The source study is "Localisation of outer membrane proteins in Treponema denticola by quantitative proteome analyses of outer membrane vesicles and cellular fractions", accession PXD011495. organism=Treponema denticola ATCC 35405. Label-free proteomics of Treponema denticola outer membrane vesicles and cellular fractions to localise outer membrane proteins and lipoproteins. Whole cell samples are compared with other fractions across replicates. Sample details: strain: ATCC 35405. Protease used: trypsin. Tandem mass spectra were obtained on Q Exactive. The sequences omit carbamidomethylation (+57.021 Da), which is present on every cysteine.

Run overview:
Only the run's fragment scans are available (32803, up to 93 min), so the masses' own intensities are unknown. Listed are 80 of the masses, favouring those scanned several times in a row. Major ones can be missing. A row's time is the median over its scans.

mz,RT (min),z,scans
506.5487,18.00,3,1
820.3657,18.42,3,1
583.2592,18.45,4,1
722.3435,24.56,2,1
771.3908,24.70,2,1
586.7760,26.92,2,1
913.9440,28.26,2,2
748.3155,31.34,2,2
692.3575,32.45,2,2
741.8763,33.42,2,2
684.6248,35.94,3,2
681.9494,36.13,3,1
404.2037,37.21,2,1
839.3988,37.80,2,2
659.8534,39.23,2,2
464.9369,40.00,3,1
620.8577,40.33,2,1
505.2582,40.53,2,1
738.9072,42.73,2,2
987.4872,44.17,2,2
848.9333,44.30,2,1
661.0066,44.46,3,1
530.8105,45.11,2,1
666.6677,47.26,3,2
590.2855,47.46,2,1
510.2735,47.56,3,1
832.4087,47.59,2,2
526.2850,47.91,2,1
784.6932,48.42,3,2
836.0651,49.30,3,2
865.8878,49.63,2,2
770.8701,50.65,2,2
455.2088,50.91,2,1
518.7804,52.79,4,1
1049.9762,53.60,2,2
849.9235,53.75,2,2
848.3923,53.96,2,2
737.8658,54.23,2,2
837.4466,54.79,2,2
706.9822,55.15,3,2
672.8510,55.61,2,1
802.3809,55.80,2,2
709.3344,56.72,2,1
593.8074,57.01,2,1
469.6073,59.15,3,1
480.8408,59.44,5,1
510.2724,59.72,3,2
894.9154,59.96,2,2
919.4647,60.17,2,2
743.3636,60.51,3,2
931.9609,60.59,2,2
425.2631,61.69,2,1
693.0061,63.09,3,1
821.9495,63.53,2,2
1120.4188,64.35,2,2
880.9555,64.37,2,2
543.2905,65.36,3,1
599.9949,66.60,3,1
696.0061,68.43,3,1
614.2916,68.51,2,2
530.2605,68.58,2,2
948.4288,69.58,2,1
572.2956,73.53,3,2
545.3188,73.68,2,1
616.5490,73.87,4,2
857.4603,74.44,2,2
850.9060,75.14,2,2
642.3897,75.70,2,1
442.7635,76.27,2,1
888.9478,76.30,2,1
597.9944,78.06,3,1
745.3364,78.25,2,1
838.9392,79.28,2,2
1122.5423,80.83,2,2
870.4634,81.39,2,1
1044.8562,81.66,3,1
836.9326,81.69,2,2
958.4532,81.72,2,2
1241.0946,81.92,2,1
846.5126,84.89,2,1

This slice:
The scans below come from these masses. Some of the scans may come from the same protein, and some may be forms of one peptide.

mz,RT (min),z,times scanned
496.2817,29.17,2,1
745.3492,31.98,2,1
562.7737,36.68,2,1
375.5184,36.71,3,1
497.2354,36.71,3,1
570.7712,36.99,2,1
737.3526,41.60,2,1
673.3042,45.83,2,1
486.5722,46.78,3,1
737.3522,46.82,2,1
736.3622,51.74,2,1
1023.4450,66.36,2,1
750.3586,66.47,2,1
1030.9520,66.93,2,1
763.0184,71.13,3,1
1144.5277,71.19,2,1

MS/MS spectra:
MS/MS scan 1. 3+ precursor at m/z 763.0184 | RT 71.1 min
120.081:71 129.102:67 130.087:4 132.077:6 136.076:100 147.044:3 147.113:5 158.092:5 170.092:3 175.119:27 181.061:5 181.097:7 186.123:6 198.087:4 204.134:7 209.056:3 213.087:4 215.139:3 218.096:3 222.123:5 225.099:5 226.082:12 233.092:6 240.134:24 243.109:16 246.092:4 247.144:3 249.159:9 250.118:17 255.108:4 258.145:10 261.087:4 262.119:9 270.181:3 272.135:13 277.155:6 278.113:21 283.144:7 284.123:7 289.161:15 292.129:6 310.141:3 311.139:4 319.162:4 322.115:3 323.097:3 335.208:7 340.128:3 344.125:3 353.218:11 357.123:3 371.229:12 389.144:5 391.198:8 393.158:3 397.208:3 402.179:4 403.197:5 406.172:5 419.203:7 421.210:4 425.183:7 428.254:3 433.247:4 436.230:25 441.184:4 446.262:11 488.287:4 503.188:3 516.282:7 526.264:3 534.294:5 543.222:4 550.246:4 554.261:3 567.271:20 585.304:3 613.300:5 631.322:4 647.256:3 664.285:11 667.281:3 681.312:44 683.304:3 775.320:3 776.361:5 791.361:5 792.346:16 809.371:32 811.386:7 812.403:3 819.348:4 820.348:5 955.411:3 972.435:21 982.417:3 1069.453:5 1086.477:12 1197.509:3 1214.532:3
Annotated peaks:
ion	m/z
y1	175.119
y2	289.161
y3	436.230
y4	567.271
y5	681.312
y6	809.371
y7	972.435
y8	1086.477
y9	1214.532
b2	258.145
b3	371.229
b4	534.294
y1-NH3	158.092
y2-NH3	272.135
y3-NH3	419.203
y4-NH3	550.246
y5-NH3	664.285
y6-NH3	792.346
y7-NH3	955.411
y8-NH3	1069.453
y9-NH3	1197.509
b2-H2O	240.134
b3-H2O	353.218
b4-H2O	516.282
int NM-CO	218.096
int NQ	243.109
int NM	246.092
int LY-CO	249.159
int YN-CO	250.118
int FN	262.119
int LY	277.155
int YN	278.113
int YF-CO	283.144
int YQ	292.129
int YF	311.139
int LYN	391.198
int NMF	393.158
int QNY	406.172
int NYF	425.183
int LYNY	554.261
F immonium	120.081
Y immonium	136.076
Sequences that fit: {"EKLYNYFNQNYQNMFNR with an M+1 precursor": 0.95}

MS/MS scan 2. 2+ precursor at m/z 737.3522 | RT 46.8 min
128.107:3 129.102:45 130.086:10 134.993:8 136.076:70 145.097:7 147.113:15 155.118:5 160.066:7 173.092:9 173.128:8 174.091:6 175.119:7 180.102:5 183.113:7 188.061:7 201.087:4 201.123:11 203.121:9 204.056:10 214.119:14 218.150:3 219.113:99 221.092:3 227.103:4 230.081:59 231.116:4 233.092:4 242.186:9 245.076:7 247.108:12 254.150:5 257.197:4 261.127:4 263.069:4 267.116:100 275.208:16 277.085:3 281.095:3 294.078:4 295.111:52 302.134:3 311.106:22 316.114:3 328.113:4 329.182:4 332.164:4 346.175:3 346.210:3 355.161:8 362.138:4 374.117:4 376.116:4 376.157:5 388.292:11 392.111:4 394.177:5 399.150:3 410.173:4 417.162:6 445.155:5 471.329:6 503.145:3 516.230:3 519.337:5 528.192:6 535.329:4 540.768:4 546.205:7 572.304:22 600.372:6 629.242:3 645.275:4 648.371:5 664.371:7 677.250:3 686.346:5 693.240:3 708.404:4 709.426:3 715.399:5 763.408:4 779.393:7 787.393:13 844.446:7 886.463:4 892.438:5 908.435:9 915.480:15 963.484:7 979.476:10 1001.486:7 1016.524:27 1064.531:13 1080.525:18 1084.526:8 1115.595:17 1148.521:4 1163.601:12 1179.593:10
Annotated peaks:
ion	m/z
y1	147.113
y2	275.208
y3	388.292
y4	535.329
y5	664.371
y6	779.393
y7	908.435
y8	979.476
y9	1080.525
y9(2+)	540.768
y10	1179.593
b2	295.111
b3	394.177
y1-H2O	129.102
y1-NH3	130.086
y2-H2O	257.197
y4-CH4SO	471.329
y5-CH4SO	600.372
y6-CH4SO	715.399
y7-CH4SO	844.446
y8-CH4SO	915.480
y9-CH4SO	1016.524
y10-CH4SO	1115.595
a2	267.116
int TAE	302.134
int AED	316.114
int MVT	332.164
int EDE	374.117
int DEM(+15.99)	392.111
int TAED	417.162
int AEDE	445.155
Y immonium	136.076
Sequences that fit: {"YMVTAEDEM(+15.99)LKK": 0.98}
Apparently also in the isolation window: GGVIM(+15.99)DVTNPEQAK (2+, m/z 737.86): b3 214.119, y2 218.150, y3 346.210, y5 572.304, y6 686.346, y7 787.393, y8 886.463, y9 1001.486, y10 1148.521

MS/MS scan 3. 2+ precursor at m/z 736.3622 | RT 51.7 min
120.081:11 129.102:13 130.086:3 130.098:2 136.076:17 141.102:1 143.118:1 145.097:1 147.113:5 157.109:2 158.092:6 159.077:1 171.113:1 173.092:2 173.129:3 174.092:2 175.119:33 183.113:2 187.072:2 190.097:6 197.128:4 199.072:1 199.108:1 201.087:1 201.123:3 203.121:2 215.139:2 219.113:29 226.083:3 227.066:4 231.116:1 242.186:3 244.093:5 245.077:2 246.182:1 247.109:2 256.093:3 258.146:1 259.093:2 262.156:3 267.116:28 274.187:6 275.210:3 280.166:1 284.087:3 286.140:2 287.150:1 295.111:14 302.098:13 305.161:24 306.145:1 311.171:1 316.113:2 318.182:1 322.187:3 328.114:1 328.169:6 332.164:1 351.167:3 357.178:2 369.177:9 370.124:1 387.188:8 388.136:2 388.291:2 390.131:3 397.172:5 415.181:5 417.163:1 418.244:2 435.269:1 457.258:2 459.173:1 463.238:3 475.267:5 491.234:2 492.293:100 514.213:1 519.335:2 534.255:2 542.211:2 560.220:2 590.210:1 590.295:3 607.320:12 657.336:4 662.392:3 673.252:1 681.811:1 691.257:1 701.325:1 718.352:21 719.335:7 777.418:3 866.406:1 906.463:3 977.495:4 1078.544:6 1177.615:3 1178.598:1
Compared with scan 2, this peptide measures about 1.98 Da lighter. Recurring here: scan 2's b2, y1, y2 and y3. Shifted by that mass: scan 2's y5 to 662.392, y6 to 777.418, y7 to 906.463, y8 to 977.495, y9 to 1078.544.
Annotated peaks:
ion	m/z
y1	147.113
y2	275.210
y3	388.291
y4	519.335
y5	662.392
y6	777.418
y7	906.463
y8	977.495
y9	1078.544
y10	1177.615
b2	295.111
y1-H2O	129.102
y1-NH3	130.086
a2	267.116
Y immonium	136.076
Sequences that fit: {"YMVTAEDE(+14.02)MLKK": 0.75}

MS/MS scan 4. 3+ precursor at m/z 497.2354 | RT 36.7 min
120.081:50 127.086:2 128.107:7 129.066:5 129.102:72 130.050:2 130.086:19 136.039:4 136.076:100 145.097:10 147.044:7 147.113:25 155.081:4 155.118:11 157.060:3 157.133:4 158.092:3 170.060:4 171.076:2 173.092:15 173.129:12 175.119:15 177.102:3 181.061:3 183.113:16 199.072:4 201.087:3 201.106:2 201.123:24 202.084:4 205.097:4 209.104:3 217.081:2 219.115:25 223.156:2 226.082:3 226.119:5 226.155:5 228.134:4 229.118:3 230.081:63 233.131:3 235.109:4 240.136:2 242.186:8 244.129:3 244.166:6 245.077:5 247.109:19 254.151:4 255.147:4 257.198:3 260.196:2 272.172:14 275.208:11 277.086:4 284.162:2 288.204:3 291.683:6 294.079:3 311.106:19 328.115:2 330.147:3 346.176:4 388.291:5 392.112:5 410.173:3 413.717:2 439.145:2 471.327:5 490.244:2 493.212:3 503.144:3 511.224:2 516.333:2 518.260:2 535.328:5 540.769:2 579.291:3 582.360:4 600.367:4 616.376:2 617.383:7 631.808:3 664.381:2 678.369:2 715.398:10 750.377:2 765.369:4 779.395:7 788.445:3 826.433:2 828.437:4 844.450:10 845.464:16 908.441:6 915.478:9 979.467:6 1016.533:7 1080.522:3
Against scan 2, this peptide measures about 15.99 Da heavier. Shared peaks include that scan's y3, y4, y5, y6, y7, y8, y9 and y9(2+). Moved by the same mass: scan 2's b2 to 311.106, b3 to 410.173.
Annotated peaks:
ion	m/z
y1	147.113
y2	275.208
y3	388.291
y4	535.328
y5	664.381
y6	779.395
y7	908.441
y8	979.467
y8(2+)	490.244
y9	1080.522
y9(2+)	540.769
b2	311.106
b3	410.173
b4	511.224
y1-H2O	129.102
y1-NH3	130.086
y2-H2O	257.198
y4-CH4SO	471.327
y6-CH4SO	715.398
y8-CH4SO	915.478
y9-CH4SO	1016.533
b2-CH4SO	247.109
b3-CH4SO	346.176
b4-H2O	493.212
b5-CH4SO	518.260
int DEM(+15.99)	392.112
Y immonium	136.076
Sequences that fit: {"YM(+15.99)VTAEDEM(+15.99)LKK": 0.99}

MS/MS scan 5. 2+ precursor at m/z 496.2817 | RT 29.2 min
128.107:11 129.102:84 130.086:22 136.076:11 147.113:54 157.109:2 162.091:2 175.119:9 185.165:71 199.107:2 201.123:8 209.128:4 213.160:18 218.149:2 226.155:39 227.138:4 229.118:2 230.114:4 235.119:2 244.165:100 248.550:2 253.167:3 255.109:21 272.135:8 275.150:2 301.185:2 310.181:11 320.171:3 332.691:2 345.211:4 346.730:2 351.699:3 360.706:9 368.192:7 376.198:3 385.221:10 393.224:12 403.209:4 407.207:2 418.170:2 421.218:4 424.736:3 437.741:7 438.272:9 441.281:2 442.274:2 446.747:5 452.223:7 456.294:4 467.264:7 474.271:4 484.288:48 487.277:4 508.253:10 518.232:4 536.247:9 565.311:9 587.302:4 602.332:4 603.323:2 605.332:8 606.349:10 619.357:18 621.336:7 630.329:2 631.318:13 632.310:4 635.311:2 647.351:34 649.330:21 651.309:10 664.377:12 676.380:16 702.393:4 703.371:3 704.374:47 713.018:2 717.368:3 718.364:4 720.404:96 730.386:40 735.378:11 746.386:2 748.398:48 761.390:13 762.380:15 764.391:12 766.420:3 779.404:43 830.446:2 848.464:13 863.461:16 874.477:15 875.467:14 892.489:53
Annotated peaks:
ion	m/z
y1	147.113
y2	244.165
y3	345.211
y5	664.377
y5(2+)	332.691
y6	779.404
y7	892.489
y7(2+)	446.747
b2	213.160
b4	484.288
b5	647.351
b6	748.398
y1-H2O	129.102
y1-NH3	130.086
y2-H2O	226.155
y2-NH3	227.138
y6-H2O	761.390
y6-NH3	762.380
y7-H2O	874.477
y7-NH3	875.467
y7-H2O(2+)	437.741
b4-NH3	467.264
b5-NH3	630.329
b6-H2O	730.386
a2	185.165
a4	456.294
a5	619.357
a6	720.404
parent-H2O(2+)	487.277
int TP	199.107
int LD-CO	201.123
int LD	229.118
int DR	272.135
int RY	320.171
int LDR	385.221
int RYT-H2O	403.209
int RYT	421.218
int DRYT	536.247
Y immonium	136.076
Sequences that fit: {"VLDRYTPK": 0.99}

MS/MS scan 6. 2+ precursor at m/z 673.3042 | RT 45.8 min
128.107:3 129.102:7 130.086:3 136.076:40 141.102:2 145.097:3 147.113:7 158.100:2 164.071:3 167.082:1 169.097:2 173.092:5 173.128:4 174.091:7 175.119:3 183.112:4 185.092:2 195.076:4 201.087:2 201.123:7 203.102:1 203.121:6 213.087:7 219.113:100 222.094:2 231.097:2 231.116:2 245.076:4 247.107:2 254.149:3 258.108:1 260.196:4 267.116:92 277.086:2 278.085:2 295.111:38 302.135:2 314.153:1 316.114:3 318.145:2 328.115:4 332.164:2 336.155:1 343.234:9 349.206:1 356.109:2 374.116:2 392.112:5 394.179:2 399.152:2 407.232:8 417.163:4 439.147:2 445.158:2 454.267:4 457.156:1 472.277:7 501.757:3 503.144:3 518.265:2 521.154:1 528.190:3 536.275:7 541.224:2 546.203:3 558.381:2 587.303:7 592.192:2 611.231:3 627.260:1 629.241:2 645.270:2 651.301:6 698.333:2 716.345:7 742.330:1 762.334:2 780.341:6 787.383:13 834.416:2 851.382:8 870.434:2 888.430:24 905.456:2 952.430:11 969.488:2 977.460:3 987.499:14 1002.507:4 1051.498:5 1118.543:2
Against scan 2, the neutral mass is about 128.10 Da lighter. Shared peaks include scan 2's b2, b3 and y1. Shifted by that mass: scan 2's y3 to 260.196 (y2 here), y4 to 407.232 (y3 here), y5 to 536.275 (y4 here), y6 to 651.301 (y5 here), y7 to 780.341 (y6 here).
Annotated peaks:
ion	m/z
y1	147.113
y2	260.196
y3	407.232
y4	536.275
y5	651.301
y6	780.341
y7	851.382
y8	952.430
y9	1051.498
b2	295.111
b3	394.179
y1-H2O	129.102
y1-NH3	130.086
y3-CH4SO	343.234
y4-CH4SO	472.277
y4-H2O	518.265
y5-CH4SO	587.303
y6-CH4SO	716.345
y6-H2O	762.334
y7-CH4SO	787.383
y8-CH4SO	888.430
y9-CH4SO	987.499
y10-CH4SO	1118.543
a2	267.116
int TAE	302.135
int MVT-H2O	314.153
int AED	316.114
int MVT	332.164
int EDE-H2O	356.109
int EDE	374.116
int DEM(+15.99)	392.112
int TAED	417.163
int AEDE	445.158
int EDEM(+15.99)	521.154
Y immonium	136.076
Sequences that fit: {"YMVTAEDEM(+15.99)LK": 0.99}

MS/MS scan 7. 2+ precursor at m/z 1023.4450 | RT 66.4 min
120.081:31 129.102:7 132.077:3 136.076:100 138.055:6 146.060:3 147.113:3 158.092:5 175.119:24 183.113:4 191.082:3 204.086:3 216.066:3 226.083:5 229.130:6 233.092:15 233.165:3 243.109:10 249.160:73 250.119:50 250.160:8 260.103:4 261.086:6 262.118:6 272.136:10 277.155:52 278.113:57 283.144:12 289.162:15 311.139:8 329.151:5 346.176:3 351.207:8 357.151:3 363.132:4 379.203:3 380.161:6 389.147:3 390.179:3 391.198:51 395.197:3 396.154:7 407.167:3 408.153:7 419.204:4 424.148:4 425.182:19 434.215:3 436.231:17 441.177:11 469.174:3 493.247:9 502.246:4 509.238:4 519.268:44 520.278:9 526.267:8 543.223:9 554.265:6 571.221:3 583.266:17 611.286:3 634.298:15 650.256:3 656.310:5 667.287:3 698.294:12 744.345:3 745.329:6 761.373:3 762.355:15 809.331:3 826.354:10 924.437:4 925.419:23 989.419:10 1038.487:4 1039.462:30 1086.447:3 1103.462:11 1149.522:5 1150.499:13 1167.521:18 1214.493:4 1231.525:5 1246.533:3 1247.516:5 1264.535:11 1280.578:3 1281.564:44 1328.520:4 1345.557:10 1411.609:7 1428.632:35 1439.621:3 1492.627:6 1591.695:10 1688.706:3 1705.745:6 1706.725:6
Annotated peaks:
ion	m/z
y1	175.119
y2	289.162
y3	436.231
y4	583.266
y5	698.294
y6	826.354
y7	989.419
y8	1103.462
y9	1231.525
y10	1345.557
y11	1492.627
b2	277.155
b3	391.198
b4	554.265
y1-NH3	158.092
y2-NH3	272.136
y3-NH3	419.204
y4-CH4SO	519.268
y5-CH4SO	634.298
y6-CH4SO	762.355
y6-NH3	809.331
y9-CH4SO	1167.521
y9-NH3	1214.493
y10-CH4SO	1281.564
y11-CH4SO	1428.632
y12-CH4SO	1591.695
y13-CH4SO	1705.745
b7-H2O	925.419
b8-H2O	1039.462
a2	249.160
a4	526.267
int NQ	243.109
int YN-CO	250.119
int FN	262.118
int YN	278.113
int YF-CO	283.144
int YF	311.139
int NQN	357.151
int FNQ	390.179
int NYF	425.182
int YNY	441.177
F immonium	120.081
Y immonium	136.076
Sequences that fit: {"LYNYFNQNYQN(+0.98)M(+15.99)FNR": 0.99}

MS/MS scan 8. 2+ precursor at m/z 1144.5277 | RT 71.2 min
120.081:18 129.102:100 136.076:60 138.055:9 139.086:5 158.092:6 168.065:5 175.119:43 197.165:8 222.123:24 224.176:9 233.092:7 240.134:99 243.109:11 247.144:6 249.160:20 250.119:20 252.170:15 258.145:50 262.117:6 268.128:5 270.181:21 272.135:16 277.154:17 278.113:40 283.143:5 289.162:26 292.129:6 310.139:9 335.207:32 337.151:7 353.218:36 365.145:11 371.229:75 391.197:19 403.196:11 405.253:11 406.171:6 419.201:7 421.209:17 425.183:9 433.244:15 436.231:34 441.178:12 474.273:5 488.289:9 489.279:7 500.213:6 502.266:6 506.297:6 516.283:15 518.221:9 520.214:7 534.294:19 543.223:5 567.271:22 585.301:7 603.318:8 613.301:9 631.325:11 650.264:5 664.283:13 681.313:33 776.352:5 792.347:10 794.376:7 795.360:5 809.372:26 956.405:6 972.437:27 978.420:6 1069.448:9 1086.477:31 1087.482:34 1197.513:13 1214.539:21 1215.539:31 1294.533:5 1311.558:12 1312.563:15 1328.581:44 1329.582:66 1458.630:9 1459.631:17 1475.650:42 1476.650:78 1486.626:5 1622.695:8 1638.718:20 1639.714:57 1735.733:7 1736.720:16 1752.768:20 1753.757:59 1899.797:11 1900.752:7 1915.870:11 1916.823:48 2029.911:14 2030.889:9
Annotated peaks:
ion	m/z
y1	175.119
y2	289.162
y3	436.231
y4	567.271
y5	681.313
y6	809.372
y7	972.437
y8	1086.477
y9	1214.539
y10	1328.581
y11	1475.650
y12	1638.718
y13	1752.768
b2	258.145
b3	371.229
b4	534.294
y1-NH3	158.092
y2-NH3	272.135
y3-NH3	419.201
y5-NH3	664.283
y6-NH3	792.347
y8-NH3	1069.448
y9-NH3	1197.513
y10-NH3	1311.558
y11-NH3	1458.630
y13-NH3	1735.733
b2-H2O	240.134
b3-H2O	353.218
b4-H2O	516.283
b6-NH3	794.376
a4	506.297
int NQ	243.109
int LY-CO	249.160
int YN-CO	250.119
int FN	262.117
int LY	277.154
int YN	278.113
int YQ	292.129
int LYN	391.197
int QNY	406.171
int NYF	425.183
int YNY	441.178
int NQNY	520.214
F immonium	120.081
Y immonium	136.076
y8 isotope	1087.482
y9 isotope	1215.539
y10-NH3 isotope	1312.563
y10 isotope	1329.582
y11-NH3 isotope	1459.631
y11 isotope	1476.650
y12 isotope	1639.714
y13 isotope	1753.757
Sequences that fit: {"EKLYNYFNQNYQNMFNR with an M+2 precursor": 0.70, "EKLYN(+0.98)YFNQNYQNMFNR with an M+1 precursor": 0.25}
Deamidation and a 13C precursor both add about 1 Da.

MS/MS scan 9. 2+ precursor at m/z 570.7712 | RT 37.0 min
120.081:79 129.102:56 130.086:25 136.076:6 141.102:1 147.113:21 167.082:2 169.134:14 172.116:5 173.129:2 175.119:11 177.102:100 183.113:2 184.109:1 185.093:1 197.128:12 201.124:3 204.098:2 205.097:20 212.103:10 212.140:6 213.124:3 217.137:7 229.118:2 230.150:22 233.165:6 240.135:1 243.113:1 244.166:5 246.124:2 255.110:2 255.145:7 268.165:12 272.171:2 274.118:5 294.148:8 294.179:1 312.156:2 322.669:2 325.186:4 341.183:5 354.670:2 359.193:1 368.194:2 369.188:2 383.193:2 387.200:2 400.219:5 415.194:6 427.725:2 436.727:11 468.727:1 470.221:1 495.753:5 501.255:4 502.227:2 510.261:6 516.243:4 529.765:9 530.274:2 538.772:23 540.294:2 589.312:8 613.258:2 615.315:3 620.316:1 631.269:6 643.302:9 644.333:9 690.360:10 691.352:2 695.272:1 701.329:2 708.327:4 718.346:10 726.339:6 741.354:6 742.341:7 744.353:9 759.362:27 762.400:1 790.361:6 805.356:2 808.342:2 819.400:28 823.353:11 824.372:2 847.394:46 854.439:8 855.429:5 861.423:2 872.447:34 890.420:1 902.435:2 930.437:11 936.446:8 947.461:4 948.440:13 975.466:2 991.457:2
Annotated peaks:
ion	m/z
y1	147.113
y2	294.148
y5	708.327
y5(2+)	354.670
y6	823.353
y7	936.446
y7(2+)	468.727
b2	205.097
b5	589.312
b6	718.346
b7	847.394
y1-H2O	129.102
y1-NH3	130.086
y2-CH4SO	230.150
y3-CH4SO	359.193
y5-CH4SO	644.333
y5-CH4SO(2+)	322.669
y6-CH4SO	759.362
y6-H2O	805.356
y7-CH4SO	872.447
y7-CH4SO(2+)	436.727
b4-H2O	415.194
b6-NH3	701.329
b8-CH4SO	930.437
a2	177.102
a6	690.360
a7	819.400
parent-CH4SO(2+)	538.772
F immonium	120.081
Sequences that fit: {"GFIDREEM(+15.99)K": 0.99}

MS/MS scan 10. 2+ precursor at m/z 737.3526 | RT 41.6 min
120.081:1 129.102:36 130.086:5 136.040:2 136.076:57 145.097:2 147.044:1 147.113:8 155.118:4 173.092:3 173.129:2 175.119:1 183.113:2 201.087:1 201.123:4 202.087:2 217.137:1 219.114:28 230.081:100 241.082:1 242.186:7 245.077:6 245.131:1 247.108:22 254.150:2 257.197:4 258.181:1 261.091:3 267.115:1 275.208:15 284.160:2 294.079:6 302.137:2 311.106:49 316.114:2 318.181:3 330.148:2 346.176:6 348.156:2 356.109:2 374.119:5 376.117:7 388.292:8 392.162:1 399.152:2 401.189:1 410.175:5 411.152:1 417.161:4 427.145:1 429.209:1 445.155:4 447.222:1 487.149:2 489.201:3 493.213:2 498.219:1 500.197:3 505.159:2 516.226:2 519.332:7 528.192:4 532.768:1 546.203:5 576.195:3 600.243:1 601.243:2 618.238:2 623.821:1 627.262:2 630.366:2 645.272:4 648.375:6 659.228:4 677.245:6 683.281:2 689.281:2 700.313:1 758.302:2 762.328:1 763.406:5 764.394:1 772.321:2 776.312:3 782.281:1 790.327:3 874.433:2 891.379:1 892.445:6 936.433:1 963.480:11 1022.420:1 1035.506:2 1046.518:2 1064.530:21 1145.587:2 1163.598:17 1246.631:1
Same precursor as scan 2, but 5 min earlier. A modification may sit on another residue here, which would move the fragments between the two sites. Shared peaks include scan 2's y1, y2 and y3.
Annotated peaks:
ion	m/z
y1	147.113
y2	275.208
y3	388.292
y4	519.332
y5	648.375
y6	763.406
y7	892.445
y8	963.480
y9	1064.530
y9(2+)	532.768
y10	1163.598
b2	311.106
b3	410.175
y1-H2O	129.102
y1-NH3	130.086
y2-H2O	257.197
y2-NH3	258.181
y5-H2O	630.366
y7-H2O	874.433
y9-H2O	1046.518
y10-H2O	1145.587
y11-CH4SO	1246.631
b2-CH4SO	247.108
b3-CH4SO	346.176
b3-H2O	392.162
b4-CH4SO	447.222
b4-H2O	493.213
b7-CH4SO	762.328
b8-CH4SO	891.379
b9-CH4SO	1022.420
int TAE	302.137
int AED	316.114
int M(+15.99)VT-H2O	330.148
int M(+15.99)VT	348.156
int EDE-H2O	356.109
int EDE	374.119
int DEM	376.117
int TAED	417.161
int AEDE	445.155
int DEML	489.201
int EDEM	505.159
Y immonium	136.076
Sequences that fit: {"YM(+15.99)VTAEDEMLKK": 0.99}

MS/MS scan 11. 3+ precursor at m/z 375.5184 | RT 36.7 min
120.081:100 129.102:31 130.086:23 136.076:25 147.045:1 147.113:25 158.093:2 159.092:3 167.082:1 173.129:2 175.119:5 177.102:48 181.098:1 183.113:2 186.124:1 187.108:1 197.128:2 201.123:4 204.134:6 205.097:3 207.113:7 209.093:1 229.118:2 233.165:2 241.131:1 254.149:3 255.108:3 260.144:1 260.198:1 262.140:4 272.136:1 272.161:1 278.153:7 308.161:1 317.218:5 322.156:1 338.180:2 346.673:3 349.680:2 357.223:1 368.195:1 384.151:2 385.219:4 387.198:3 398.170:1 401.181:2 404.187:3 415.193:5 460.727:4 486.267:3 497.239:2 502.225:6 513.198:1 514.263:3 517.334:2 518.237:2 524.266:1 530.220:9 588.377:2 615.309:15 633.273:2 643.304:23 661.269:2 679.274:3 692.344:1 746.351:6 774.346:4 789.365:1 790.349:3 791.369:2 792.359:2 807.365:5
Compared with scan 9, this peptide measures about 15.99 Da lighter. The peaks in common include that scan's b2 and y1. Shifted by that mass, divided by the ion's charge: scan 9's y2 to 278.153, y5 to 692.344, y5(2+) to 346.673, y6 to 807.365, y7(2+) to 460.727.
Annotated peaks:
ion	m/z
y1	147.113
y2	278.153
y5	692.344
y5(2+)	346.673
y6	807.365
y6(2+)	404.187
y7(2+)	460.727
b2	205.097
y1-H2O	129.102
y1-NH3	130.086
y2-H2O	260.144
b4-H2O	415.193
a2	177.102
int ID-CO	201.123
int ID	229.118
int DR	272.136
int IDR	385.219
int DRE	401.181
int IDRE	514.263
int DREE	530.220
F immonium	120.081
Sequences that fit: {"GFIDREEMK": 0.99}

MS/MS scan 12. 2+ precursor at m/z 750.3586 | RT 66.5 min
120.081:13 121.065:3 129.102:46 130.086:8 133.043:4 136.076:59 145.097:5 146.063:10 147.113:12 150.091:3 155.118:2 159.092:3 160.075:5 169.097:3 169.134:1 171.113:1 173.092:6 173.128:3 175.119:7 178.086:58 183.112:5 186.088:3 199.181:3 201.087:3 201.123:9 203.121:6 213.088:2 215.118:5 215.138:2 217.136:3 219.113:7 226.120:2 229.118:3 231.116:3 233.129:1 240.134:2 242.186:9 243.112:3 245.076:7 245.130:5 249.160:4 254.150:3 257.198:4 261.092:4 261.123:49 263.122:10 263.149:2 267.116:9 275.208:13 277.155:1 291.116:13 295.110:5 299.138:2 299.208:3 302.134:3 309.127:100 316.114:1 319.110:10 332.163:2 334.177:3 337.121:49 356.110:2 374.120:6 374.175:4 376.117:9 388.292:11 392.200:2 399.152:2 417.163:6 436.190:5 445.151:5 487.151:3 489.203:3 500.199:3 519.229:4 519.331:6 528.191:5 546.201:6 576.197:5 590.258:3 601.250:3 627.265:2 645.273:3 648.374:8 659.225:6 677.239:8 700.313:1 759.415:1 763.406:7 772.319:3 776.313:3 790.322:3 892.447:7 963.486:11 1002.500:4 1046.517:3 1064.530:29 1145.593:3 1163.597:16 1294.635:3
Relative to scan 4, this peptide measures about 10.02 Da heavier. Recurring here: that scan's y1, y2 and y3.
Annotated peaks:
ion	m/z
y1	147.113
y2	275.208
y3	388.292
y4	519.331
y5	648.374
y6	763.406
y7	892.447
y8	963.486
y9	1064.530
y10	1163.597
y11	1294.635
b2	337.121
b3	436.190
y1-H2O	129.102
y1-NH3	130.086
y2-H2O	257.198
y9-H2O	1046.517
y10-H2O	1145.593
b2-H2O	319.110
b4-H2O	519.229
b5-H2O	590.258
a1	178.086
a2	309.127
int TA-CO	145.097
int TA	173.092
int VT-CO	173.128
int VT-H2O	183.112
int AE	201.087
int VT	201.123
int MV-CO	203.121
int ML-CO	217.136
int MV	231.116
int LK	242.186
int ED	245.076
int ML	245.130
int EM	261.092
int TAE	302.134
int AED	316.114
int MVT	332.163
int EDE-H2O	356.110
int EDE	374.120
int EML	374.175
int DEM	376.117
int TAED	417.163
int DEML	489.203
Y immonium	136.076
Sequences that fit: {"(+42.01)-YMVTAEDEMLKK": 0.80}

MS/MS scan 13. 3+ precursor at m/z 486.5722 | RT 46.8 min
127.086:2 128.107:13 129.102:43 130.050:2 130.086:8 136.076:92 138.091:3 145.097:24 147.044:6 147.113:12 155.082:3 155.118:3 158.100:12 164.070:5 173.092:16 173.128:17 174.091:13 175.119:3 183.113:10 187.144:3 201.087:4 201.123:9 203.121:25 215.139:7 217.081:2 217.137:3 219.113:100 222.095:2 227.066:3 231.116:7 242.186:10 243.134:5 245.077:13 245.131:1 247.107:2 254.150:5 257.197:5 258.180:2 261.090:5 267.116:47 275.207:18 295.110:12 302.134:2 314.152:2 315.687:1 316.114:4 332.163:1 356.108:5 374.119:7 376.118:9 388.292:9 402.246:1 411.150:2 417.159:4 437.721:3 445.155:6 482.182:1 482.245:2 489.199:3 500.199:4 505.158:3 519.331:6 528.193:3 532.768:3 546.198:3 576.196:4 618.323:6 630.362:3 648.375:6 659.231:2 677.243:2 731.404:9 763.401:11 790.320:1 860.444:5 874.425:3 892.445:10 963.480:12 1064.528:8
Against scan 2, this peptide measures about 16.00 Da lighter. The peaks in common include that scan's b2, y1, y2 and y3. Moved by the same mass: that scan's y4 to 519.331, y5 to 648.375, y6 to 763.401, y7 to 892.445, y8 to 963.480.
Annotated peaks:
ion	m/z
y1	147.113
y2	275.207
y3	388.292
y4	519.331
y5	648.375
y6	763.401
y7	892.445
y8	963.480
y8(2+)	482.245
y9	1064.528
y9(2+)	532.768
b2	295.110
y1-H2O	129.102
y1-NH3	130.086
y2-H2O	257.197
y2-NH3	258.180
y5-H2O	630.362
y5-H2O(2+)	315.687
y7-H2O	874.425
y7-H2O(2+)	437.721
a2	267.116
int TAE	302.134
int MVT-H2O	314.152
int AED	316.114
int MVT	332.163
int EDE-H2O	356.108
int EDE	374.119
int DEM	376.118
int TAED	417.159
int AEDE	445.155
int DEML	489.199
int EDEM	505.158
Y immonium	136.076
Sequences that fit: {"YMVTAEDEMLKK": 0.99}
Apparently also in the isolation window: IEISELNR (2+, m/z 487.27): y1 175.119, b2 243.134, y3 402.246, y5 618.323, y6 731.404, y7 860.444

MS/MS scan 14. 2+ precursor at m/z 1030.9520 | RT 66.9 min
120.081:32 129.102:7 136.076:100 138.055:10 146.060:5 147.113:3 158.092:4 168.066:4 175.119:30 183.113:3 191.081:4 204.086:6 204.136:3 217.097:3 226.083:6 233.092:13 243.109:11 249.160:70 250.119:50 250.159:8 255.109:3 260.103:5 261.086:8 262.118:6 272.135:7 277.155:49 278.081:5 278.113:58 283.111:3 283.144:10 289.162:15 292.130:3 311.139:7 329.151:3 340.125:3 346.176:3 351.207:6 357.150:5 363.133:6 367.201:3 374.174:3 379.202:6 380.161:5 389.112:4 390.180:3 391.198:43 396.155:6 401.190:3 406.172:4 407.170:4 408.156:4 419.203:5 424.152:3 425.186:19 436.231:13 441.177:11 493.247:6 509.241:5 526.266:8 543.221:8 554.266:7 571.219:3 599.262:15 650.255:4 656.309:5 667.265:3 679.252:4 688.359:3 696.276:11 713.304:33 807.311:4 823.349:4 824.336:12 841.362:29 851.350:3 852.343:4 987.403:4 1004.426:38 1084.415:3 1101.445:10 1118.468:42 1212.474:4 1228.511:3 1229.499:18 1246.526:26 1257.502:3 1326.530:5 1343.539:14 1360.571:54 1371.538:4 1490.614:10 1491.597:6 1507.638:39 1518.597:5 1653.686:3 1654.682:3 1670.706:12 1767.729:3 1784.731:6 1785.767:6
Compared with scan 7, this peptide measures about 15.01 Da heavier. Shared peaks include that scan's b2, b3, b4, y1, y2 and y3. Shifted by that mass: that scan's y5 to 713.304, y6 to 841.362, y7 to 1004.426, y8 to 1118.468, y9 to 1246.526.
Annotated peaks:
ion	m/z
y1	175.119
y2	289.162
y3	436.231
y4	599.262
y5	713.304
y6	841.362
y7	1004.426
y8	1118.468
y9	1246.526
y10	1360.571
y11	1507.638
y12	1670.706
y13	1784.731
b2	277.155
b3	391.198
b4	554.266
y1-NH3	158.092
y2-NH3	272.135
y3-NH3	419.203
y5-NH3	696.276
y6-NH3	824.336
y7-NH3	987.403
y8-NH3	1101.445
y9-NH3	1229.499
y10-NH3	1343.539
y11-NH3	1490.614
y12-NH3	1653.686
y13-NH3	1767.729
b3-NH3	374.174
a2	249.160
a4	526.266
int NQ	243.109
int YN-CO	250.119
int FN	262.118
int NM(+31.99)	278.081
int YN	278.113
int YF-CO	283.144
int YQ	292.130
int YF	311.139
int NQN	357.150
int FNQ	390.180
int QNY	406.172
int YNY	441.177
F immonium	120.081
Y immonium	136.076
y12-NH3 isotope	1654.682
Sequences that fit: {"LYNYFNQNYQNM(+31.99)FNR": 0.90}

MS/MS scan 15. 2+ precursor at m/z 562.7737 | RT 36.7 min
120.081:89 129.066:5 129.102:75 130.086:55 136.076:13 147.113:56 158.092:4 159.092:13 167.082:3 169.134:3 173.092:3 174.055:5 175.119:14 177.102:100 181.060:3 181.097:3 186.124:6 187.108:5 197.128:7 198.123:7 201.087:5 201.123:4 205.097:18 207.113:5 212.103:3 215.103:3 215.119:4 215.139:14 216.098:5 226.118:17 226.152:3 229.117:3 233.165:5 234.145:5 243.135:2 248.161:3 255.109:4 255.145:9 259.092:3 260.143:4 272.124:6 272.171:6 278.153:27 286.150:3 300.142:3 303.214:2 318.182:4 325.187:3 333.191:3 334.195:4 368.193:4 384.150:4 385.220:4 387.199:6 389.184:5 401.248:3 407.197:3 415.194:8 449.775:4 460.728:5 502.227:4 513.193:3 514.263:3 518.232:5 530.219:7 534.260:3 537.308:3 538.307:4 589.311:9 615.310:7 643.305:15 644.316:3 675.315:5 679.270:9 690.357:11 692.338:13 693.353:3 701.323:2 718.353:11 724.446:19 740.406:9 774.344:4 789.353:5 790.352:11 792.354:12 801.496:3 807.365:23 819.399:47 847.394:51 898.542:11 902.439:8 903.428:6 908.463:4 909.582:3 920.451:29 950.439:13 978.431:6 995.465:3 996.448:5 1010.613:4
Same neutral mass as scan 11, at another charge and at about the same time. The peaks in common include that scan's b2, y1, y2, y5, y6 and y7(2+).
Annotated peaks:
ion	m/z
y1	147.113
y2	278.153
y3	407.197
y5	692.338
y6	807.365
y7	920.451
y7(2+)	460.728
y8(2+)	534.260
b2	205.097
b3	318.182
b5	589.311
b6	718.353
b7	847.394
b8	978.431
y1-H2O	129.102
y1-NH3	130.086
y2-H2O	260.143
y3-H2O	389.184
y4-H2O	518.232
y5-NH3	675.315
y6-H2O	789.353
y7-H2O	902.439
y7-NH3	903.428
b4-H2O	415.194
b5-H2O(2+)	286.150
b6-NH3	701.323
a2	177.102
a6	690.357
a7	819.399
a8	950.439
int ID-CO	201.123
int ID	229.117
int EE	259.092
int IDR	385.220
int IDRE	514.263
int DREE	530.219
F immonium	120.081
Sequences that fit: {"GFIDREEMK": 0.99}

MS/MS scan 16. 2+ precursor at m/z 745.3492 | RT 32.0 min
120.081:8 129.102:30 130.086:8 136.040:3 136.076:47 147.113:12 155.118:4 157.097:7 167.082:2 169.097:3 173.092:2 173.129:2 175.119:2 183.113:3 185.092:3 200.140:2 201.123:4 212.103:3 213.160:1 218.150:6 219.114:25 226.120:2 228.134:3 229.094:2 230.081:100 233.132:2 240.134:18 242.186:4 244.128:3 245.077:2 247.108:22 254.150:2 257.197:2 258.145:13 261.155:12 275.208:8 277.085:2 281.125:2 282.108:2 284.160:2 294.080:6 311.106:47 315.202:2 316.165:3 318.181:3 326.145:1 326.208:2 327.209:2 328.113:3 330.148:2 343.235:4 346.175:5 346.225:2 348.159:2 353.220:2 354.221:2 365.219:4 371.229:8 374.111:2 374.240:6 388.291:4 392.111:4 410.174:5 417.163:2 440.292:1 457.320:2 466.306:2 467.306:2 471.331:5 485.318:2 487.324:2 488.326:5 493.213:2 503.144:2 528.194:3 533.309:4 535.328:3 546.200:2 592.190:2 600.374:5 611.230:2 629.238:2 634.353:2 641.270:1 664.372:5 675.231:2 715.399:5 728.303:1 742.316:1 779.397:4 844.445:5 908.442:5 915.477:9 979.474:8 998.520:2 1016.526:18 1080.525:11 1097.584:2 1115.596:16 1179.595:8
Same neutral mass as scan 4, in a different charge state, but 5 min earlier. The peaks in common include that scan's y2, y3, y4, y5, y6, y7, y8 and y9.
Annotated peaks:
ion	m/z
y1	147.113
y2	275.208
y3	388.291
y4	535.328
y5	664.372
y6	779.397
y7	908.442
y8	979.474
y9	1080.525
y10	1179.595
b2	311.106
b3	410.174
y1-H2O	129.102
y1-NH3	130.086
y2-H2O	257.197
y4-CH4SO	471.331
y5-CH4SO	600.374
y6-CH4SO	715.399
y7-CH4SO	844.445
y8-CH4SO	915.477
y9-CH4SO	1016.526
y10-CH4SO	1115.596
b2-CH4SO	247.108
b3-CH4SO	346.175
b4-H2O	493.213
int M(+15.99)VT-H2O	330.148
int M(+15.99)VT	348.159
int DEM(+15.99)	392.111
int TAED	417.163
Y immonium	136.076
Sequences that fit: {"YM(+15.99)VTAEDEM(+15.99)LKK": 0.99}

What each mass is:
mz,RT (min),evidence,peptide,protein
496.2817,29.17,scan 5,VLDRYTPK,cfpA
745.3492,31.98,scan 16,YM(+15.99)VTAEDEM(+15.99)LKK,cfpA
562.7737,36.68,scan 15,GFIDREEMK,cfpA
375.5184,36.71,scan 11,GFIDREEMK,cfpA
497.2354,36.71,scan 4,YM(+15.99)VTAEDEM(+15.99)LKK,cfpA
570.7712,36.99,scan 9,GFIDREEM(+15.99)K,cfpA
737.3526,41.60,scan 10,YM(+15.99)VTAEDEMLKK,cfpA
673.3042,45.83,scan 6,YMVTAEDEM(+15.99)LK,cfpA
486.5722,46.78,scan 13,YMVTAEDEMLKK,cfpA
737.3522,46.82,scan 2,YMVTAEDEM(+15.99)LKK,cfpA
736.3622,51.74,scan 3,YMVTAEDE(+14.02)MLKK (uncertain),"cfpA, if the peptide is right"
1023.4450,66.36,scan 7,LYNYFNQNYQN(+0.98)M(+15.99)FNR,cfpA
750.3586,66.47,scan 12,(+42.01)-YMVTAEDEMLKK (uncertain),"cfpA, if the peptide is right"
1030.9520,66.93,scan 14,LYNYFNQNYQNM(+31.99)FNR,cfpA
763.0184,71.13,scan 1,EKLYNYFNQNYQNMFNR with an M+1 precursor,cfpA
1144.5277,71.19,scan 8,EKLYNYFNQNYQNMFNR with an M+2 precursor (uncertain),cfpA

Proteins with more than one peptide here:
- Scans 1, 2, 4, 5, 6, 7, 8, 9, 10, 11, 13, 14, 15 and 16: 6 peptides of Cytoplasmic filament protein A (cfpA, Q73PF7). These scans cover residues 73-101 and 104-120 of its 682 residues. Scans 3 and 12 may belong here too.